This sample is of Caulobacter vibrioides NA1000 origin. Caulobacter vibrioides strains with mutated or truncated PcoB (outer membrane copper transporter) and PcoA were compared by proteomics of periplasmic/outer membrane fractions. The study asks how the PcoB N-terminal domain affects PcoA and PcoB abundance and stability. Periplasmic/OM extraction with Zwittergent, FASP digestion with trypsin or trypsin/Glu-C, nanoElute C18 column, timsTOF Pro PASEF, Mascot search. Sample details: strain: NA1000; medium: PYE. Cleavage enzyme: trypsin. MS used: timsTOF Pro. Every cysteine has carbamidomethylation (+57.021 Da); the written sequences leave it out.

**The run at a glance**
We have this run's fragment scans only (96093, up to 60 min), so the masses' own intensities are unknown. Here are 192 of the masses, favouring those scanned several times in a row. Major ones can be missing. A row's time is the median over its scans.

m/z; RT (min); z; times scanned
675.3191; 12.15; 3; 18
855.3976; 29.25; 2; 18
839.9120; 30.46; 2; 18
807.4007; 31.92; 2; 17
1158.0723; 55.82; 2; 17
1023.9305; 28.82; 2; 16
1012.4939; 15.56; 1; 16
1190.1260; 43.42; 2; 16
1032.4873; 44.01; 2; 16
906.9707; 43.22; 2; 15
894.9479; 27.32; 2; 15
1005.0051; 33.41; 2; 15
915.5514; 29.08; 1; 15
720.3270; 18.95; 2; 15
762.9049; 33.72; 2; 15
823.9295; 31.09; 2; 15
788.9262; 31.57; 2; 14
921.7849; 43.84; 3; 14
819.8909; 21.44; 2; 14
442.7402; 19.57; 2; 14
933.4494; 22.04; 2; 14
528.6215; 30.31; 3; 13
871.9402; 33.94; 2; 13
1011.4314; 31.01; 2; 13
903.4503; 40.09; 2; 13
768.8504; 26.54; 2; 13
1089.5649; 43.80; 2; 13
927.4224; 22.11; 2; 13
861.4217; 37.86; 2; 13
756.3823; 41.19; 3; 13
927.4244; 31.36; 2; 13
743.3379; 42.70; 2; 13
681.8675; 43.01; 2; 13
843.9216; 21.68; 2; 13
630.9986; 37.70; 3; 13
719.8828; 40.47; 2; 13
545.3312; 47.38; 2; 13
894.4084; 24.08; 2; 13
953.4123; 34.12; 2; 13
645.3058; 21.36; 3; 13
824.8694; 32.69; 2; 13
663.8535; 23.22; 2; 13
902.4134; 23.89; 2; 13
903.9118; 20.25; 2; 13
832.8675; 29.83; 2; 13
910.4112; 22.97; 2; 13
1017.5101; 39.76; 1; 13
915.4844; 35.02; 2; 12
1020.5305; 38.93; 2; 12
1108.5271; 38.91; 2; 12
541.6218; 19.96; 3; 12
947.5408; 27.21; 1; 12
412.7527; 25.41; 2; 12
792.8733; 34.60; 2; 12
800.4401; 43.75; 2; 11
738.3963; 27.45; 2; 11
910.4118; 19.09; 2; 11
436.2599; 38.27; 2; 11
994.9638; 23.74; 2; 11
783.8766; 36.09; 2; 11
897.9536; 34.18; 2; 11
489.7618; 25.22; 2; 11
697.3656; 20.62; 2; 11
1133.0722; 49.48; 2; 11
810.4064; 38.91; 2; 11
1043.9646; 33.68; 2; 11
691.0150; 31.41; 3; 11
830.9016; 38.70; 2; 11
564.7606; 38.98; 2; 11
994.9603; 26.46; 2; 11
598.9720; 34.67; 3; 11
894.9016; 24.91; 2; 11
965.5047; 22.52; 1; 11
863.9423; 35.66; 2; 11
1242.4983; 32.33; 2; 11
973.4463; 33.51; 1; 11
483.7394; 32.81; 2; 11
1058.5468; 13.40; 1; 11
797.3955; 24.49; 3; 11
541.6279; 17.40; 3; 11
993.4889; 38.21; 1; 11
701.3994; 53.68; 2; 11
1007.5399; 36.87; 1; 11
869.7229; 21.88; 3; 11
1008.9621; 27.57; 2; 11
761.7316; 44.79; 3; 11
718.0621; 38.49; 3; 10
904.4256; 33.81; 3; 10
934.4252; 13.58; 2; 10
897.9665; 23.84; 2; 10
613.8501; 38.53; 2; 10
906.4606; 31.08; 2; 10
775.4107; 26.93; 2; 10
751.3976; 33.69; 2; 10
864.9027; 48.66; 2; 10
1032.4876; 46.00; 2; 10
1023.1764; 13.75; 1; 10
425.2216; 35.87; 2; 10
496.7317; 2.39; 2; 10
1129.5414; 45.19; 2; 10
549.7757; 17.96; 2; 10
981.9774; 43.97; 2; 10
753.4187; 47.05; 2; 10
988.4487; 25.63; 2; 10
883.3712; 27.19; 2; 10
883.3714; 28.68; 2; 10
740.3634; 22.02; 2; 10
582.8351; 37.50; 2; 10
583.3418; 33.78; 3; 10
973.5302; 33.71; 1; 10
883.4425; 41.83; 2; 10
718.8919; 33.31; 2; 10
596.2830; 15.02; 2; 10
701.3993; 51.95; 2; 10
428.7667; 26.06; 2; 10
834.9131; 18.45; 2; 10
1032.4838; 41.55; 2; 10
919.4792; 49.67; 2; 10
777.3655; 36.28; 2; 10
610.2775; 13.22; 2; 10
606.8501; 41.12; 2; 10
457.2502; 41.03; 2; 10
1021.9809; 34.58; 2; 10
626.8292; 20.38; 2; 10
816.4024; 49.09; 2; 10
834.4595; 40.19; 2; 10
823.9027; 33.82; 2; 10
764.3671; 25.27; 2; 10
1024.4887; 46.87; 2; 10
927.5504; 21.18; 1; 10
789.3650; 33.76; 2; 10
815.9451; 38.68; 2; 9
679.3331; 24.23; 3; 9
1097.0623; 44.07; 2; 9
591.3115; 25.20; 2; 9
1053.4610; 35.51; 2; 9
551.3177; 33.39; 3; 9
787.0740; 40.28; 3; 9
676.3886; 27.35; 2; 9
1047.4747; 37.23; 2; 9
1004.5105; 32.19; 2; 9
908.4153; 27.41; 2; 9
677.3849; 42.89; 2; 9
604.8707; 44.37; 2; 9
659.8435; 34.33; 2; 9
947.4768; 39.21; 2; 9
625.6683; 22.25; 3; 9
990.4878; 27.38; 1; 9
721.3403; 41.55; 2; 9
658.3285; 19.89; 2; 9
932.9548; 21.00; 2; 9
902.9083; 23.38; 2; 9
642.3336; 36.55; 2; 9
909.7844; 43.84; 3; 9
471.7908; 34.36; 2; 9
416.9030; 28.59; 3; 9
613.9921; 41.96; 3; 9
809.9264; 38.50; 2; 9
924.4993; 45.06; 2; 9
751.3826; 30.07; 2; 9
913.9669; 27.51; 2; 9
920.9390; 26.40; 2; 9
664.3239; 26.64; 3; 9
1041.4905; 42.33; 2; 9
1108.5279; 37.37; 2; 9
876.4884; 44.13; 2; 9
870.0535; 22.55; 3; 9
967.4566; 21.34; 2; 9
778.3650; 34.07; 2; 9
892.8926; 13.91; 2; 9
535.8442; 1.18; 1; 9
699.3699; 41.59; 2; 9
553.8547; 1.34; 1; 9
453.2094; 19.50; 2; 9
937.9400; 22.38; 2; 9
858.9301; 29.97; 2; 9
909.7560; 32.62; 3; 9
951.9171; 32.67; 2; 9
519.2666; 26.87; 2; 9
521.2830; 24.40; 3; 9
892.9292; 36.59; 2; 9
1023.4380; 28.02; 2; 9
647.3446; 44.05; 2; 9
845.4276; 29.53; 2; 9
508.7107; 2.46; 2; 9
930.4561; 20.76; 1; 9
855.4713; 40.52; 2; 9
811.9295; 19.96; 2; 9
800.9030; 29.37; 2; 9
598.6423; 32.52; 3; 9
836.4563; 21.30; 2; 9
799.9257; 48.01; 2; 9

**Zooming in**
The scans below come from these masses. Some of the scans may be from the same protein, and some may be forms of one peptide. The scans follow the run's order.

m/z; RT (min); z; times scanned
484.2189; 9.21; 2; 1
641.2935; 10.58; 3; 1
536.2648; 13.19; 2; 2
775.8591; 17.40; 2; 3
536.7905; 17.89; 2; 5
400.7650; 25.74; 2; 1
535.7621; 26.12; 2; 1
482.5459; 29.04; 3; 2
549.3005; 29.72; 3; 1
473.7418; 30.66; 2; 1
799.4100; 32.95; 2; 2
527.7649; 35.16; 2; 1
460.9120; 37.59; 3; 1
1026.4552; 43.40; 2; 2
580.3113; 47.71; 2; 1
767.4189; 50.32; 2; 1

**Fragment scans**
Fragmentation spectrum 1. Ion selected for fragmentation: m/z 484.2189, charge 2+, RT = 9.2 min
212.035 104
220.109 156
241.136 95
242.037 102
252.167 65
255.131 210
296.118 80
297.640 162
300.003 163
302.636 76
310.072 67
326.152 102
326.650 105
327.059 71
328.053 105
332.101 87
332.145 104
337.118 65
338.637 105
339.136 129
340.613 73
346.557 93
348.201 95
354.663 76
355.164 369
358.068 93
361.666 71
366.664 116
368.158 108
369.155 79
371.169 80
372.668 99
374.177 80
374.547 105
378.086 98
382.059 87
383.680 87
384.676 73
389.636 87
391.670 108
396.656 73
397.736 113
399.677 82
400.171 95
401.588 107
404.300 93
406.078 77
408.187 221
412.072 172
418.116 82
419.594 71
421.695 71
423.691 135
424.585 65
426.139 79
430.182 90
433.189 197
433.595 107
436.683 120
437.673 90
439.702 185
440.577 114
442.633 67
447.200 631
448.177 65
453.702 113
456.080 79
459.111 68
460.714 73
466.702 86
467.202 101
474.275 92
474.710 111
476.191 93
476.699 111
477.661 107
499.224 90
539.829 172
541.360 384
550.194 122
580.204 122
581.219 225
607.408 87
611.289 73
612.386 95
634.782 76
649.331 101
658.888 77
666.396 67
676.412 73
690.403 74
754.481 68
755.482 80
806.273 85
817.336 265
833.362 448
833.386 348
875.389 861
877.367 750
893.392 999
Best match: unassigned

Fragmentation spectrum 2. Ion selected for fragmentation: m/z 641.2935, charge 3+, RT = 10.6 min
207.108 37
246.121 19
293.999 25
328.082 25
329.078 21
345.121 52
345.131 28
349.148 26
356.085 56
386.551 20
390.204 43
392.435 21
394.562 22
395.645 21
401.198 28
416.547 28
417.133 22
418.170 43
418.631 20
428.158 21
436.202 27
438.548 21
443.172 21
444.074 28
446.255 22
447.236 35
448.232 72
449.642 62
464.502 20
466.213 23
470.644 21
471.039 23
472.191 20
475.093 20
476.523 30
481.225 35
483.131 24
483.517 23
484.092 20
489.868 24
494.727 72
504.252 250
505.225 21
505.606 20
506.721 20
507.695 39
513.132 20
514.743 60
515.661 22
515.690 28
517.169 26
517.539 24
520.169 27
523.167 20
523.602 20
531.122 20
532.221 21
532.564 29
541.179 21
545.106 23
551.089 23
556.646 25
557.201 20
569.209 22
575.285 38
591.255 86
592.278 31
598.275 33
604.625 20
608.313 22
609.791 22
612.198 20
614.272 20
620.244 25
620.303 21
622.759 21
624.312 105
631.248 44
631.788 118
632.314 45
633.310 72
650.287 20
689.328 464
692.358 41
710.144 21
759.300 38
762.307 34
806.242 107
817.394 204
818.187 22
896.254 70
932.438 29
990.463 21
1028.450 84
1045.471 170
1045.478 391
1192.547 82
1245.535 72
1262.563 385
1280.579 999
Best match: no peptide assigned
A peptide near this m/z would explain some peaks: SFGGNQGGAGGGASR (2+), giving 349.148 is b4, 504.252 is y6, 575.285 is y7, 591.255 is b6, 632.314 is y8, 689.328 is y9, 817.394 is y10, 1045.478 is y13, 1192.547 is y14

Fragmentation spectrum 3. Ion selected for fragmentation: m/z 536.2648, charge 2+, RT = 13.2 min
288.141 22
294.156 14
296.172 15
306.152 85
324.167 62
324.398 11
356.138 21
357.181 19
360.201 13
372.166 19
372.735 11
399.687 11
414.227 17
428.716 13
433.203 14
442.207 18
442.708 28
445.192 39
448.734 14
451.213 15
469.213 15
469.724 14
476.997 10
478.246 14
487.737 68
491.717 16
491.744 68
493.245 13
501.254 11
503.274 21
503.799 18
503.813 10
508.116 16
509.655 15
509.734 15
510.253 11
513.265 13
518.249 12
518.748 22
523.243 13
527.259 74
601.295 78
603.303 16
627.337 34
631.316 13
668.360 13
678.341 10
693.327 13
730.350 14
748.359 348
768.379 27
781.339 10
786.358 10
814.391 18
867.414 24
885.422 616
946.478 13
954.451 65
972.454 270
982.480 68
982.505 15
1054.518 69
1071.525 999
Best match: VSHFRPEEA
Match confidence: 99%
From: CheE protein (cheE, A0A0H3C6W4)
Peak annotations: 296.172 is a3, 324.167 is b3, 372.166 is int SHF, 445.192 is y4, 491.744 is b8^2, 527.259 is parent-H2O^2, 601.295 is y5, 627.337 is b5, 730.350 is y6-H2O, 748.359 is y6, 867.414 is y7-H2O, 885.422 is y7, 954.451 is y8-H2O, 972.454 is y8, 982.480 is b8, 1071.525 is parent

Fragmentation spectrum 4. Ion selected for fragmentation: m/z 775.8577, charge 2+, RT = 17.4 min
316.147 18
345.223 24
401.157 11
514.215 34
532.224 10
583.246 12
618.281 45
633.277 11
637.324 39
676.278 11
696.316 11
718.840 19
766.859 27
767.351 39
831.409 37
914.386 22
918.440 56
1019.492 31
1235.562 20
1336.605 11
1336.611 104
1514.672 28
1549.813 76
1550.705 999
Best match: DVTSETSGHYEAVR
Match confidence: 99%
From: Peptide methionine sulfoxide reductase MsrA 2 (msrA2, Q9A9E9)
Peak annotations: 316.147 is b3, 345.223 is y3, 514.215 is b5-H2O, 532.224 is b5, 618.281 is y11^2, 633.277 is b6, 637.324 is y5, 766.859 is parent-H2O^2, 767.351 is parent-NH3^2, 831.409 is y7, 914.386 is b9, 918.440 is y8, 1019.492 is y9, 1235.562 is y11, 1336.611 is y12, 1550.705 is parent

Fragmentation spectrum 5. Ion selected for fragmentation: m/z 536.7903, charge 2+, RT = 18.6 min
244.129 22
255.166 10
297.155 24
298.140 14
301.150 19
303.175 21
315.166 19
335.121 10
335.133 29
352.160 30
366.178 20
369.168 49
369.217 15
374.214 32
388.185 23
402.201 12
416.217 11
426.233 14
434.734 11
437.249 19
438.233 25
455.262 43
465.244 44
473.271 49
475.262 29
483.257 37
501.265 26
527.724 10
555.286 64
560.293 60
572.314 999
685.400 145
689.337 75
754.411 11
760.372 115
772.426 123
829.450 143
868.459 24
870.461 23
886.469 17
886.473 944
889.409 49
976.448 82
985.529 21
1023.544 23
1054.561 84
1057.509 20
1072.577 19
Best match: SVGGSLPTAQR
Match confidence: 99%
From: CheE protein (cheE, A0A0H3C6W4)
Peak annotations: 244.129 is b3, 301.150 is b4, 303.175 is y2, 315.166 is int GGSL, 374.214 is y3, 388.185 is b5, 434.734 is y9-H2O^2, 473.271 is a6, 475.262 is y4, 483.257 is b6-H2O, 501.265 is b6, 555.286 is y5-NH3, 572.314 is y5, 685.400 is y6, 754.411 is y7-H2O, 772.426 is y7, 829.450 is y8, 868.459 is y9-H2O, 886.473 is y9, 1072.577 is parent

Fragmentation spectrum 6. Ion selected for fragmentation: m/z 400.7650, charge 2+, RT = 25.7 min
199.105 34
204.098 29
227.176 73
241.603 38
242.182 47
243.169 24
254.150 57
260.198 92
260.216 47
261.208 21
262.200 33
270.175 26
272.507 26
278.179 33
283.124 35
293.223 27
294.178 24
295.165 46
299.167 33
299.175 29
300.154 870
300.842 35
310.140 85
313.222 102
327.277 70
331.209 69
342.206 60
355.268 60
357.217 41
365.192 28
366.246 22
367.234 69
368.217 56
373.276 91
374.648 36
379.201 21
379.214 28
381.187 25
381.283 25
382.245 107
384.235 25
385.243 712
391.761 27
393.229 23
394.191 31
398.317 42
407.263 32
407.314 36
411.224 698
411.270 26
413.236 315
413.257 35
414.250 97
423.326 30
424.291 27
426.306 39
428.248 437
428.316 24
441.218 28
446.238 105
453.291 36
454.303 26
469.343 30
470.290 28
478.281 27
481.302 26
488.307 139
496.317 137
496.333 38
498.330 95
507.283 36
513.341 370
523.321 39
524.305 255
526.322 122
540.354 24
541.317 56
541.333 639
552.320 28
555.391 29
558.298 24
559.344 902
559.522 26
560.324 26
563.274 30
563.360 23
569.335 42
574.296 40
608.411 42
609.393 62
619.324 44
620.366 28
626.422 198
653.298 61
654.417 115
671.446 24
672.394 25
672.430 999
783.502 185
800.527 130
Best match: KLADILK
Match confidence: 50%
Not ruled out: KIADILK, probability 50%
The sequence fits with Ile and with Leu.
From: Biotin carboxyl carrier protein of acetyl-CoA carboxylase (CCNA_01960, A0A0H3C9I8)
Peak annotations, assuming the first: 227.176 is int IL, 242.182 is b2, 243.169 is y2-NH3, 260.198 is y2, 300.154 is int LAD, 313.222 is b3, 355.268 is y3-H2O, 373.276 is y3, 391.761 is parent-H2O^2, 411.224 is b4-NH3, 413.236 is int LADI, 428.248 is b4, 470.290 is y4-H2O, 488.307 is y4, 513.341 is a5, 523.321 is b5-H2O, 524.305 is b5-NH3, 541.333 is b5, 559.344 is y5, 626.422 is a6, 654.417 is b6, 672.430 is y6, 800.527 is parent

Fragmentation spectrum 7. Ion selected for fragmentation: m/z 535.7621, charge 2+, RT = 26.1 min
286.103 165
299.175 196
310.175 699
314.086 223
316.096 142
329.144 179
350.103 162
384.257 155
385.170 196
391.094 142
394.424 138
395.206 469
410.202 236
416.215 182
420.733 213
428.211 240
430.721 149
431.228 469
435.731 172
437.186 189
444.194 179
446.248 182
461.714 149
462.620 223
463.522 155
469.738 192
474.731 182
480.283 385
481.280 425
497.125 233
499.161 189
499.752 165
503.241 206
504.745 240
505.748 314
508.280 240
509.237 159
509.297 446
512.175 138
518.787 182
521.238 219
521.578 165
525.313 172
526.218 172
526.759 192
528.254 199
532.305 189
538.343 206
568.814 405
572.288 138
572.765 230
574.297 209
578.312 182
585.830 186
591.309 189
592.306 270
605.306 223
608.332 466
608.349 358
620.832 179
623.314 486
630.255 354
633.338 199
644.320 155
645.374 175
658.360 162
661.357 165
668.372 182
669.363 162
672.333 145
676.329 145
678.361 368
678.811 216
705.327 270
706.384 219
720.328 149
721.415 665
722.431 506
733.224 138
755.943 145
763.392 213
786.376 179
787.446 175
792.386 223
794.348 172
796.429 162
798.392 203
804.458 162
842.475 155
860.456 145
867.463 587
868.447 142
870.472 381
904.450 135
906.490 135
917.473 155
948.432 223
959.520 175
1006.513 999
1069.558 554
Best match: DSM(ox)LQGLYK
Match confidence: 90%
From: CheE protein (cheE, A0A0H3C6W4)
Peak annotations: 286.103 is b3-CH4SO, 310.175 is y2, 350.103 is b3, 469.738 is y8-NH3^2, 480.283 is y4, 526.759 is parent-H2O^2, 591.309 is y5-NH3, 608.349 is y5, 630.255 is b6-H2O, 721.415 is y6, 804.458 is y7-CH4SO, 868.447 is y7

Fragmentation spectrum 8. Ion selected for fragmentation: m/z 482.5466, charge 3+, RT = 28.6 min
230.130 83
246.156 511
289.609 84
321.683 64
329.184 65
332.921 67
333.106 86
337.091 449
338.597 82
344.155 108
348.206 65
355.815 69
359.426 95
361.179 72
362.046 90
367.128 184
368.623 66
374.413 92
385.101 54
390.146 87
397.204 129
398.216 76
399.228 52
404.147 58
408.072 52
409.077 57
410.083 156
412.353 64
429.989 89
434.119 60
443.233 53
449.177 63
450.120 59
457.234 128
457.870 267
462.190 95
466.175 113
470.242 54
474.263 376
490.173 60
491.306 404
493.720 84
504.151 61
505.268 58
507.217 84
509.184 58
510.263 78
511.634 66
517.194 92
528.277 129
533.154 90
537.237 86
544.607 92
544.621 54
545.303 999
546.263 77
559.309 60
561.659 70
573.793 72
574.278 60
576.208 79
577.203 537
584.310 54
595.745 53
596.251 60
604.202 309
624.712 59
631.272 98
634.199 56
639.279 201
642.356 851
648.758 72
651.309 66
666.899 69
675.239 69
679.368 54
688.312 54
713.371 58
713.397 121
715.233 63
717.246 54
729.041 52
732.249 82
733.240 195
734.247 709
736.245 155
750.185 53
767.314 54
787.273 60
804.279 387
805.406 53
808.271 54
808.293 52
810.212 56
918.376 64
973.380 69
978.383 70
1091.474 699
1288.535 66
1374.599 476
Best match: APADPVEAPAIDAR, carrying an iron(III) ion in place of three protons (+52.911 Da) at an undetermined site
Match confidence: 90%
From: Biotin carboxyl carrier protein of acetyl-CoA carboxylase (CCNA_01960, A0A0H3C9I8)
Peak annotations: 246.156 is y2, 321.683 is y6^2, 344.155 is y3-NH3, 361.179 is y3, 408.072 is b4, 457.234 is y4-NH3, 474.263 is y4, 528.277 is y5-NH3, 533.154 is int PAD(fe)PV, 545.303 is y5, 604.202 is b6, 639.279 is y12^2, 642.356 is y6, 713.397 is y7, 715.233 is b7-H2O, 733.240 is b7, 804.279 is b8, 1374.599 is y13

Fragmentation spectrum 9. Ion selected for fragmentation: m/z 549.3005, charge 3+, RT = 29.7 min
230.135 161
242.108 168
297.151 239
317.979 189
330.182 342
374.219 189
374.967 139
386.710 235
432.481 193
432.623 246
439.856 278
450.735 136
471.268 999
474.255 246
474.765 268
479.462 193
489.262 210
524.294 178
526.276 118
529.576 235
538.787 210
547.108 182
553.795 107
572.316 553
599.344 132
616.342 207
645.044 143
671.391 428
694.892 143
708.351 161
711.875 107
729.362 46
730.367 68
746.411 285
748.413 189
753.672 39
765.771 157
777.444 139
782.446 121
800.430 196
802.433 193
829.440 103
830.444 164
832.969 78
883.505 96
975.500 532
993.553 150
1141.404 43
Best match: GPSYRPAVFVTPAQR
Match confidence: 90%
From: Peptide methionine sulfoxide reductase MsrA 2 (msrA2, Q9A9E9)
Peak annotations: 374.219 is y3, 471.268 is y4, 572.316 is y5, 671.391 is y6, 729.362 is b7, 746.411 is y13^2, 800.430 is y7-H2O, 975.500 is b9

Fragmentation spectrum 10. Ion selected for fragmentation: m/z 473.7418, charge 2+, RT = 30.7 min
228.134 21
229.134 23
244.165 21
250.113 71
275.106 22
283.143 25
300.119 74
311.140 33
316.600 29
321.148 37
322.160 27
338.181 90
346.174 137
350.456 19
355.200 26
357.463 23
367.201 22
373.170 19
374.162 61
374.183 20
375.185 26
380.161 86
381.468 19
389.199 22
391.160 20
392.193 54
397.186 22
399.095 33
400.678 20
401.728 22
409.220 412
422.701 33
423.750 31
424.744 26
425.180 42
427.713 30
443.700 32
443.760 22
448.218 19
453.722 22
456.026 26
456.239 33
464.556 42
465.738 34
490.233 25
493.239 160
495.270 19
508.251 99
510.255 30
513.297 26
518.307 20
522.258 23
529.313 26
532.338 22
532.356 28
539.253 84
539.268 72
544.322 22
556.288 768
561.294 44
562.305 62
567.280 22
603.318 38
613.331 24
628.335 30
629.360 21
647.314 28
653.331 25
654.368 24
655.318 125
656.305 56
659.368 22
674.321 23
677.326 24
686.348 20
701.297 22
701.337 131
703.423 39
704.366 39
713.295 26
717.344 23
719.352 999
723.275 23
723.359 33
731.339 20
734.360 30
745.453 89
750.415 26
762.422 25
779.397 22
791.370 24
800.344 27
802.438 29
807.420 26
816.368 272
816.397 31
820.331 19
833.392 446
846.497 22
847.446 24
Best match: LNYFAYR
Match confidence: 99%
From: Peptide methionine sulfoxide reductase MsrA 2 (msrA2, Q9A9E9)
Peak annotations: 228.134 is b2, 283.143 is int YF-CO, 311.140 is int YF, 338.181 is y2, 392.193 is y3-NH3, 409.220 is y3, 425.180 is int NYF, 556.288 is y4, 719.352 is y5, 816.368 is y6-NH3, 833.392 is y6

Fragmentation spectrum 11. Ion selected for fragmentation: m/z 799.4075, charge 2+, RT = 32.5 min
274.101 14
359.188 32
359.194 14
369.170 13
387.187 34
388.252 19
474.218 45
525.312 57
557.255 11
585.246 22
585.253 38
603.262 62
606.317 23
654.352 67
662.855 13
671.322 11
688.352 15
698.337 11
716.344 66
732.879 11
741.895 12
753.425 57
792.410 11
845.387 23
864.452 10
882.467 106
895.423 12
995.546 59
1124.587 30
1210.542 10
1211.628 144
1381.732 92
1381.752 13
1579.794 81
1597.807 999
Best match: DTGLSEIEVEHAGLK
Match confidence: 99%
From: Biotin carboxyl carrier protein of acetyl-CoA carboxylase (CCNA_01960, A0A0H3C9I8)
Peak annotations: 274.101 is b3, 359.194 is a4, 369.170 is b4-H2O, 387.187 is b4, 388.252 is y4, 474.218 is b5, 525.312 is y5, 585.253 is b6-H2O, 603.262 is b6, 606.317 is y11^2, 654.352 is y6, 662.855 is y12^2, 688.352 is a7, 698.337 is b7-H2O, 716.344 is b7, 732.879 is y14-H2O^2, 741.895 is y14^2, 753.425 is y7, 845.387 is b8, 864.452 is y8-H2O, 882.467 is y8, 995.546 is y9, 1124.587 is y10, 1210.542 is b11, 1211.628 is y11, 1381.732 is y13, 1597.807 is parent

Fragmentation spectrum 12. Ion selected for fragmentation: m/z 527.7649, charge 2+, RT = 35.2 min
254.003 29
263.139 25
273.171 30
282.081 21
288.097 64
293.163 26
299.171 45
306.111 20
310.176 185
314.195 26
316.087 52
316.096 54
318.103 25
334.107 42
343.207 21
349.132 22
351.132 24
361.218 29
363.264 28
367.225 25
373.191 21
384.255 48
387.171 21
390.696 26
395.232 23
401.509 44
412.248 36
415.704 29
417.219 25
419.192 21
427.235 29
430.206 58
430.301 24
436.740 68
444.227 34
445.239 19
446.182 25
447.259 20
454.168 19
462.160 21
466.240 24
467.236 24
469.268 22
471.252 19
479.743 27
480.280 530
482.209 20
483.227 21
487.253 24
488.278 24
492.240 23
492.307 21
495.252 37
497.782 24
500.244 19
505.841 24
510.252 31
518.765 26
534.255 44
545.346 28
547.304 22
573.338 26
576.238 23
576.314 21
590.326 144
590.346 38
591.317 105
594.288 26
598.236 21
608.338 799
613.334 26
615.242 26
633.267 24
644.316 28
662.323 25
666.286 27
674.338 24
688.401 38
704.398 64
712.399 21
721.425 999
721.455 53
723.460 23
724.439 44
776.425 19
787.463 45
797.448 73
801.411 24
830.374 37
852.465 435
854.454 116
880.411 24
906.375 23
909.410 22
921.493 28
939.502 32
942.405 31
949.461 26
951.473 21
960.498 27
Compared with scan 7, the neutral mass is about 15.99 Da lighter. Shared peaks include that scan's y2, y4, y5 and y6. Moved by the same mass: scan 7's b3 to 334.107, y7 to 852.465.
Best match: DSMLQGLYK
Match confidence: 99%
From: CheE protein (cheE, A0A0H3C6W4)
Peak annotations: 299.171 is int LQG, 306.111 is a3, 310.176 is y2, 316.096 is b3-H2O, 334.107 is b3, 361.218 is y6^2, 373.191 is int MLQ, 480.280 is y4, 518.765 is parent-H2O^2, 591.317 is y5-NH3, 608.338 is y5, 615.242 is b6-NH3, 704.398 is y6-NH3, 721.425 is y6, 852.465 is y7, 921.493 is y8-H2O, 939.502 is y8

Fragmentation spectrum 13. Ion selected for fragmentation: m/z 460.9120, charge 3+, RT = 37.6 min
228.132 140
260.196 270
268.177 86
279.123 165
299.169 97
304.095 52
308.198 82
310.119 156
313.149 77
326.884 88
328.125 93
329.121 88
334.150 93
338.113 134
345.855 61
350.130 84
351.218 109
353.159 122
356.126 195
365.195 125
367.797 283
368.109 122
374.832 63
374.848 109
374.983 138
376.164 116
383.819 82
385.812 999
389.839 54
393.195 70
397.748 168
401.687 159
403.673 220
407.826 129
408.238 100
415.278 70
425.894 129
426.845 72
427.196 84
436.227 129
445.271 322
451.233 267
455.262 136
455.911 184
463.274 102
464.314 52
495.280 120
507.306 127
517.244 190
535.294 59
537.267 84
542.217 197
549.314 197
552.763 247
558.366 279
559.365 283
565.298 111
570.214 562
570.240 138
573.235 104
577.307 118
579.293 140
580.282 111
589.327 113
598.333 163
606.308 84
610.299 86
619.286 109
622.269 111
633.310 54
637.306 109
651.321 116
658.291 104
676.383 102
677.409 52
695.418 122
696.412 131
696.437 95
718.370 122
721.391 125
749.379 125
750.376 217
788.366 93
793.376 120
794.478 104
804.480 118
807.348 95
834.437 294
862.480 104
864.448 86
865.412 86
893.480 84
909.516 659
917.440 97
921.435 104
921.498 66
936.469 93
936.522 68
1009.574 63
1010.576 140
Best match: WDAVDVHLNALK
Match confidence: 99%
From: CheE protein (cheE, A0A0H3C6W4)
Peak annotations: 260.196 is y2, 397.748 is y7^2, 445.271 is y4, 455.262 is y8^2, 517.244 is b9-NH3^2, 552.763 is b10-NH3^2, 558.366 is y5, 695.418 is y6, 794.478 is y7, 909.516 is y8, 936.469 is b8

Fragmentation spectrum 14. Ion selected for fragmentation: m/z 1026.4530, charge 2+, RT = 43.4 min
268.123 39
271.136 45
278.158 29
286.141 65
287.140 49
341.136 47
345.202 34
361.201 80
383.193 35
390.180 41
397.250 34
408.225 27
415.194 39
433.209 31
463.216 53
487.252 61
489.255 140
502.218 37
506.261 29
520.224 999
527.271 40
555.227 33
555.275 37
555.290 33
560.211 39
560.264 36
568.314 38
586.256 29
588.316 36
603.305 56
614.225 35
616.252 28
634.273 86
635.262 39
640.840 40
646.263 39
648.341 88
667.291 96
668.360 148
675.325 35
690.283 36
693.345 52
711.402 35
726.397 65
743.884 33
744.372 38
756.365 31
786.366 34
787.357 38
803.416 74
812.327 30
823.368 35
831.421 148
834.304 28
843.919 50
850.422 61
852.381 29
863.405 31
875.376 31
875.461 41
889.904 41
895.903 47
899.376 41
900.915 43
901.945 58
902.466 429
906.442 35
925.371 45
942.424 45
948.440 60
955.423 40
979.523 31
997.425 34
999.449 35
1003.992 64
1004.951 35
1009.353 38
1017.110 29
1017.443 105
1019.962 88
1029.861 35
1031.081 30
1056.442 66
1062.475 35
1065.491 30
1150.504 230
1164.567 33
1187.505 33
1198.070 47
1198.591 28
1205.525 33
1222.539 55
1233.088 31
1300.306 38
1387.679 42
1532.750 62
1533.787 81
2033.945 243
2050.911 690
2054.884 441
Best match: AAMSLCGLADNCAEVGAWR
Match confidence: 90%
From: CheE protein (cheE, A0A0H3C6W4)
Peak annotations: 361.201 is y2, 489.255 is y4, 588.316 is y5, 616.252 is b6-H2O, 634.273 is b6, 786.366 is b8-H2O, 889.904 is y16^2, 948.440 is y8, 955.423 is y17^2, 1017.443 is parent-H2O^2, 1062.475 is y9

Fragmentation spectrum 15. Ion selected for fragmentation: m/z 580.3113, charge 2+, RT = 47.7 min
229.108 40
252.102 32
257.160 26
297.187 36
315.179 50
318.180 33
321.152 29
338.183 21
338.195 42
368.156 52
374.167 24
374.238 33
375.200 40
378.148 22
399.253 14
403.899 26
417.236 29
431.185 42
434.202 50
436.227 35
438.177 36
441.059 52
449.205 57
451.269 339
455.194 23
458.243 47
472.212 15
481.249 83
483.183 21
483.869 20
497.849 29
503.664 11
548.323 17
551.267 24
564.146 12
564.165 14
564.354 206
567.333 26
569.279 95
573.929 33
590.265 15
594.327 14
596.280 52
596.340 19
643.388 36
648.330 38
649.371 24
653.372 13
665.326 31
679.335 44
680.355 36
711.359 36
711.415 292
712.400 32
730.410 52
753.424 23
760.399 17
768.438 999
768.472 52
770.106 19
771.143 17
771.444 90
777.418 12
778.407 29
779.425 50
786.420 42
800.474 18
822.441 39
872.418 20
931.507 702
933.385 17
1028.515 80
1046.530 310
Best match: LDYGFLLYR
Match confidence: 99%
From: Peptide methionine sulfoxide reductase MsrA 2 (msrA2, Q9A9E9)
Peak annotations: 318.180 is int GFL, 321.152 is y2-NH3, 338.183 is y2, 374.167 is b3-H2O, 431.185 is b4-H2O, 449.205 is b4, 451.269 is y3, 481.249 is int YGFL, 564.354 is y4, 596.280 is b5, 711.415 is y5, 768.438 is y6, 822.441 is b7, 931.507 is y7, 1028.515 is y8-H2O, 1046.530 is y8

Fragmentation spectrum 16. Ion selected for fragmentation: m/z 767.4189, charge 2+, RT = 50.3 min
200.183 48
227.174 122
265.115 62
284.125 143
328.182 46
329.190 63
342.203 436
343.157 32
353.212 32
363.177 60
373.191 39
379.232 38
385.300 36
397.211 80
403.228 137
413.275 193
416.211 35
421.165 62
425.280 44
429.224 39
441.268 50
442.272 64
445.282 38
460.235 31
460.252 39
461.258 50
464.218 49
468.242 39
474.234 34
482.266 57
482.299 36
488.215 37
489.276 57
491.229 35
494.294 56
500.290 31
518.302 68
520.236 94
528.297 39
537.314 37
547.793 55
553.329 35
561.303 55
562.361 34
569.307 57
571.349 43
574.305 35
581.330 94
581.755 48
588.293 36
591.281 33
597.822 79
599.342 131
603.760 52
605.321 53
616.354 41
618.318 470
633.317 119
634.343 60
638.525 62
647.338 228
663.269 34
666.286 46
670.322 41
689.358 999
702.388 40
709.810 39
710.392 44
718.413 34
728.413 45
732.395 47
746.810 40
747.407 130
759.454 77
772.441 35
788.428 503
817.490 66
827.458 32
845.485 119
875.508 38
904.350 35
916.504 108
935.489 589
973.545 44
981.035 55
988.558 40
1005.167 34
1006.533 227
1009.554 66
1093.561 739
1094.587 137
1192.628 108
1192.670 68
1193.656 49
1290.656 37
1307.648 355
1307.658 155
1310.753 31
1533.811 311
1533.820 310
Best match: IIDVSAFVAGTGLDR
Match confidence: 99%
From: CheE protein (cheE, A0A0H3C6W4)
Peak annotations: 227.174 is b2, 342.203 is b3, 403.228 is y3, 413.275 is a4, 441.268 is b4, 460.252 is y4, 468.242 is y9^2, 528.297 is b5, 561.303 is y5, 581.330 is b6-H2O, 599.342 is b6, 618.318 is y6, 689.358 is y7, 788.428 is y8, 827.458 is b8-H2O, 845.485 is b8, 916.504 is b9, 935.489 is y9, 973.545 is b10, 1006.533 is y10, 1093.561 is y11, 1192.628 is y12, 1290.656 is y13-NH3, 1307.658 is y13, 1533.820 is parent

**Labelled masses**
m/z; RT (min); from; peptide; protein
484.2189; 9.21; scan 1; unknown; -
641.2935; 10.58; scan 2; unknown; -
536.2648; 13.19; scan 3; VSHFRPEEA; cheE
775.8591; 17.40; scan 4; DVTSETSGHYEAVR; msrA2
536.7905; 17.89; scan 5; SVGGSLPTAQR; cheE
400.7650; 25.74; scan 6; KLADILK (I or L uncertain); Biotin carboxyl carrier protein of acetyl-CoA carboxylase (A0A0H3C9I8)
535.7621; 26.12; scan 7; DSM(ox)LQGLYK; cheE
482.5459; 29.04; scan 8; APADPVEAPAIDAR + an iron(III) ion in place of three protons (+52.911 Da) (site open); Biotin carboxyl carrier protein of acetyl-CoA carboxylase (A0A0H3C9I8)
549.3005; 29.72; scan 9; GPSYRPAVFVTPAQR; msrA2
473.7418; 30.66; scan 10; LNYFAYR; msrA2
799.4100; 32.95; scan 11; DTGLSEIEVEHAGLK; Biotin carboxyl carrier protein of acetyl-CoA carboxylase (A0A0H3C9I8)
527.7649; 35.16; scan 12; DSMLQGLYK; cheE
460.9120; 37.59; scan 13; WDAVDVHLNALK; cheE
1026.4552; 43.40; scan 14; AAMSLCGLADNCAEVGAWR; cheE
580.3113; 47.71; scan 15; LDYGFLLYR; msrA2
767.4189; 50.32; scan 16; IIDVSAFVAGTGLDR; cheE

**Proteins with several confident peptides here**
- Scans 3, 5, 7, 12, 13, 14 and 16: 6 peptides of CheE protein (cheE, A0A0H3C6W4). These scans cover residues 79-124 and 128-156 of its 156 residues.
- Scans 4, 9, 10 and 15: 4 peptides of Peptide methionine sulfoxide reductase MsrA 2 (msrA2, Q9A9E9). These scans cover residues 69-82, 90-98, 116-130 and 175-181 of its 196 residues.
- Scans 6, 8 and 11: 3 peptides of Biotin carboxyl carrier protein of acetyl-CoA carboxylase (CCNA_01960, A0A0H3C9I8). These scans cover residues 6-19 and 23-44 of its 170 residues.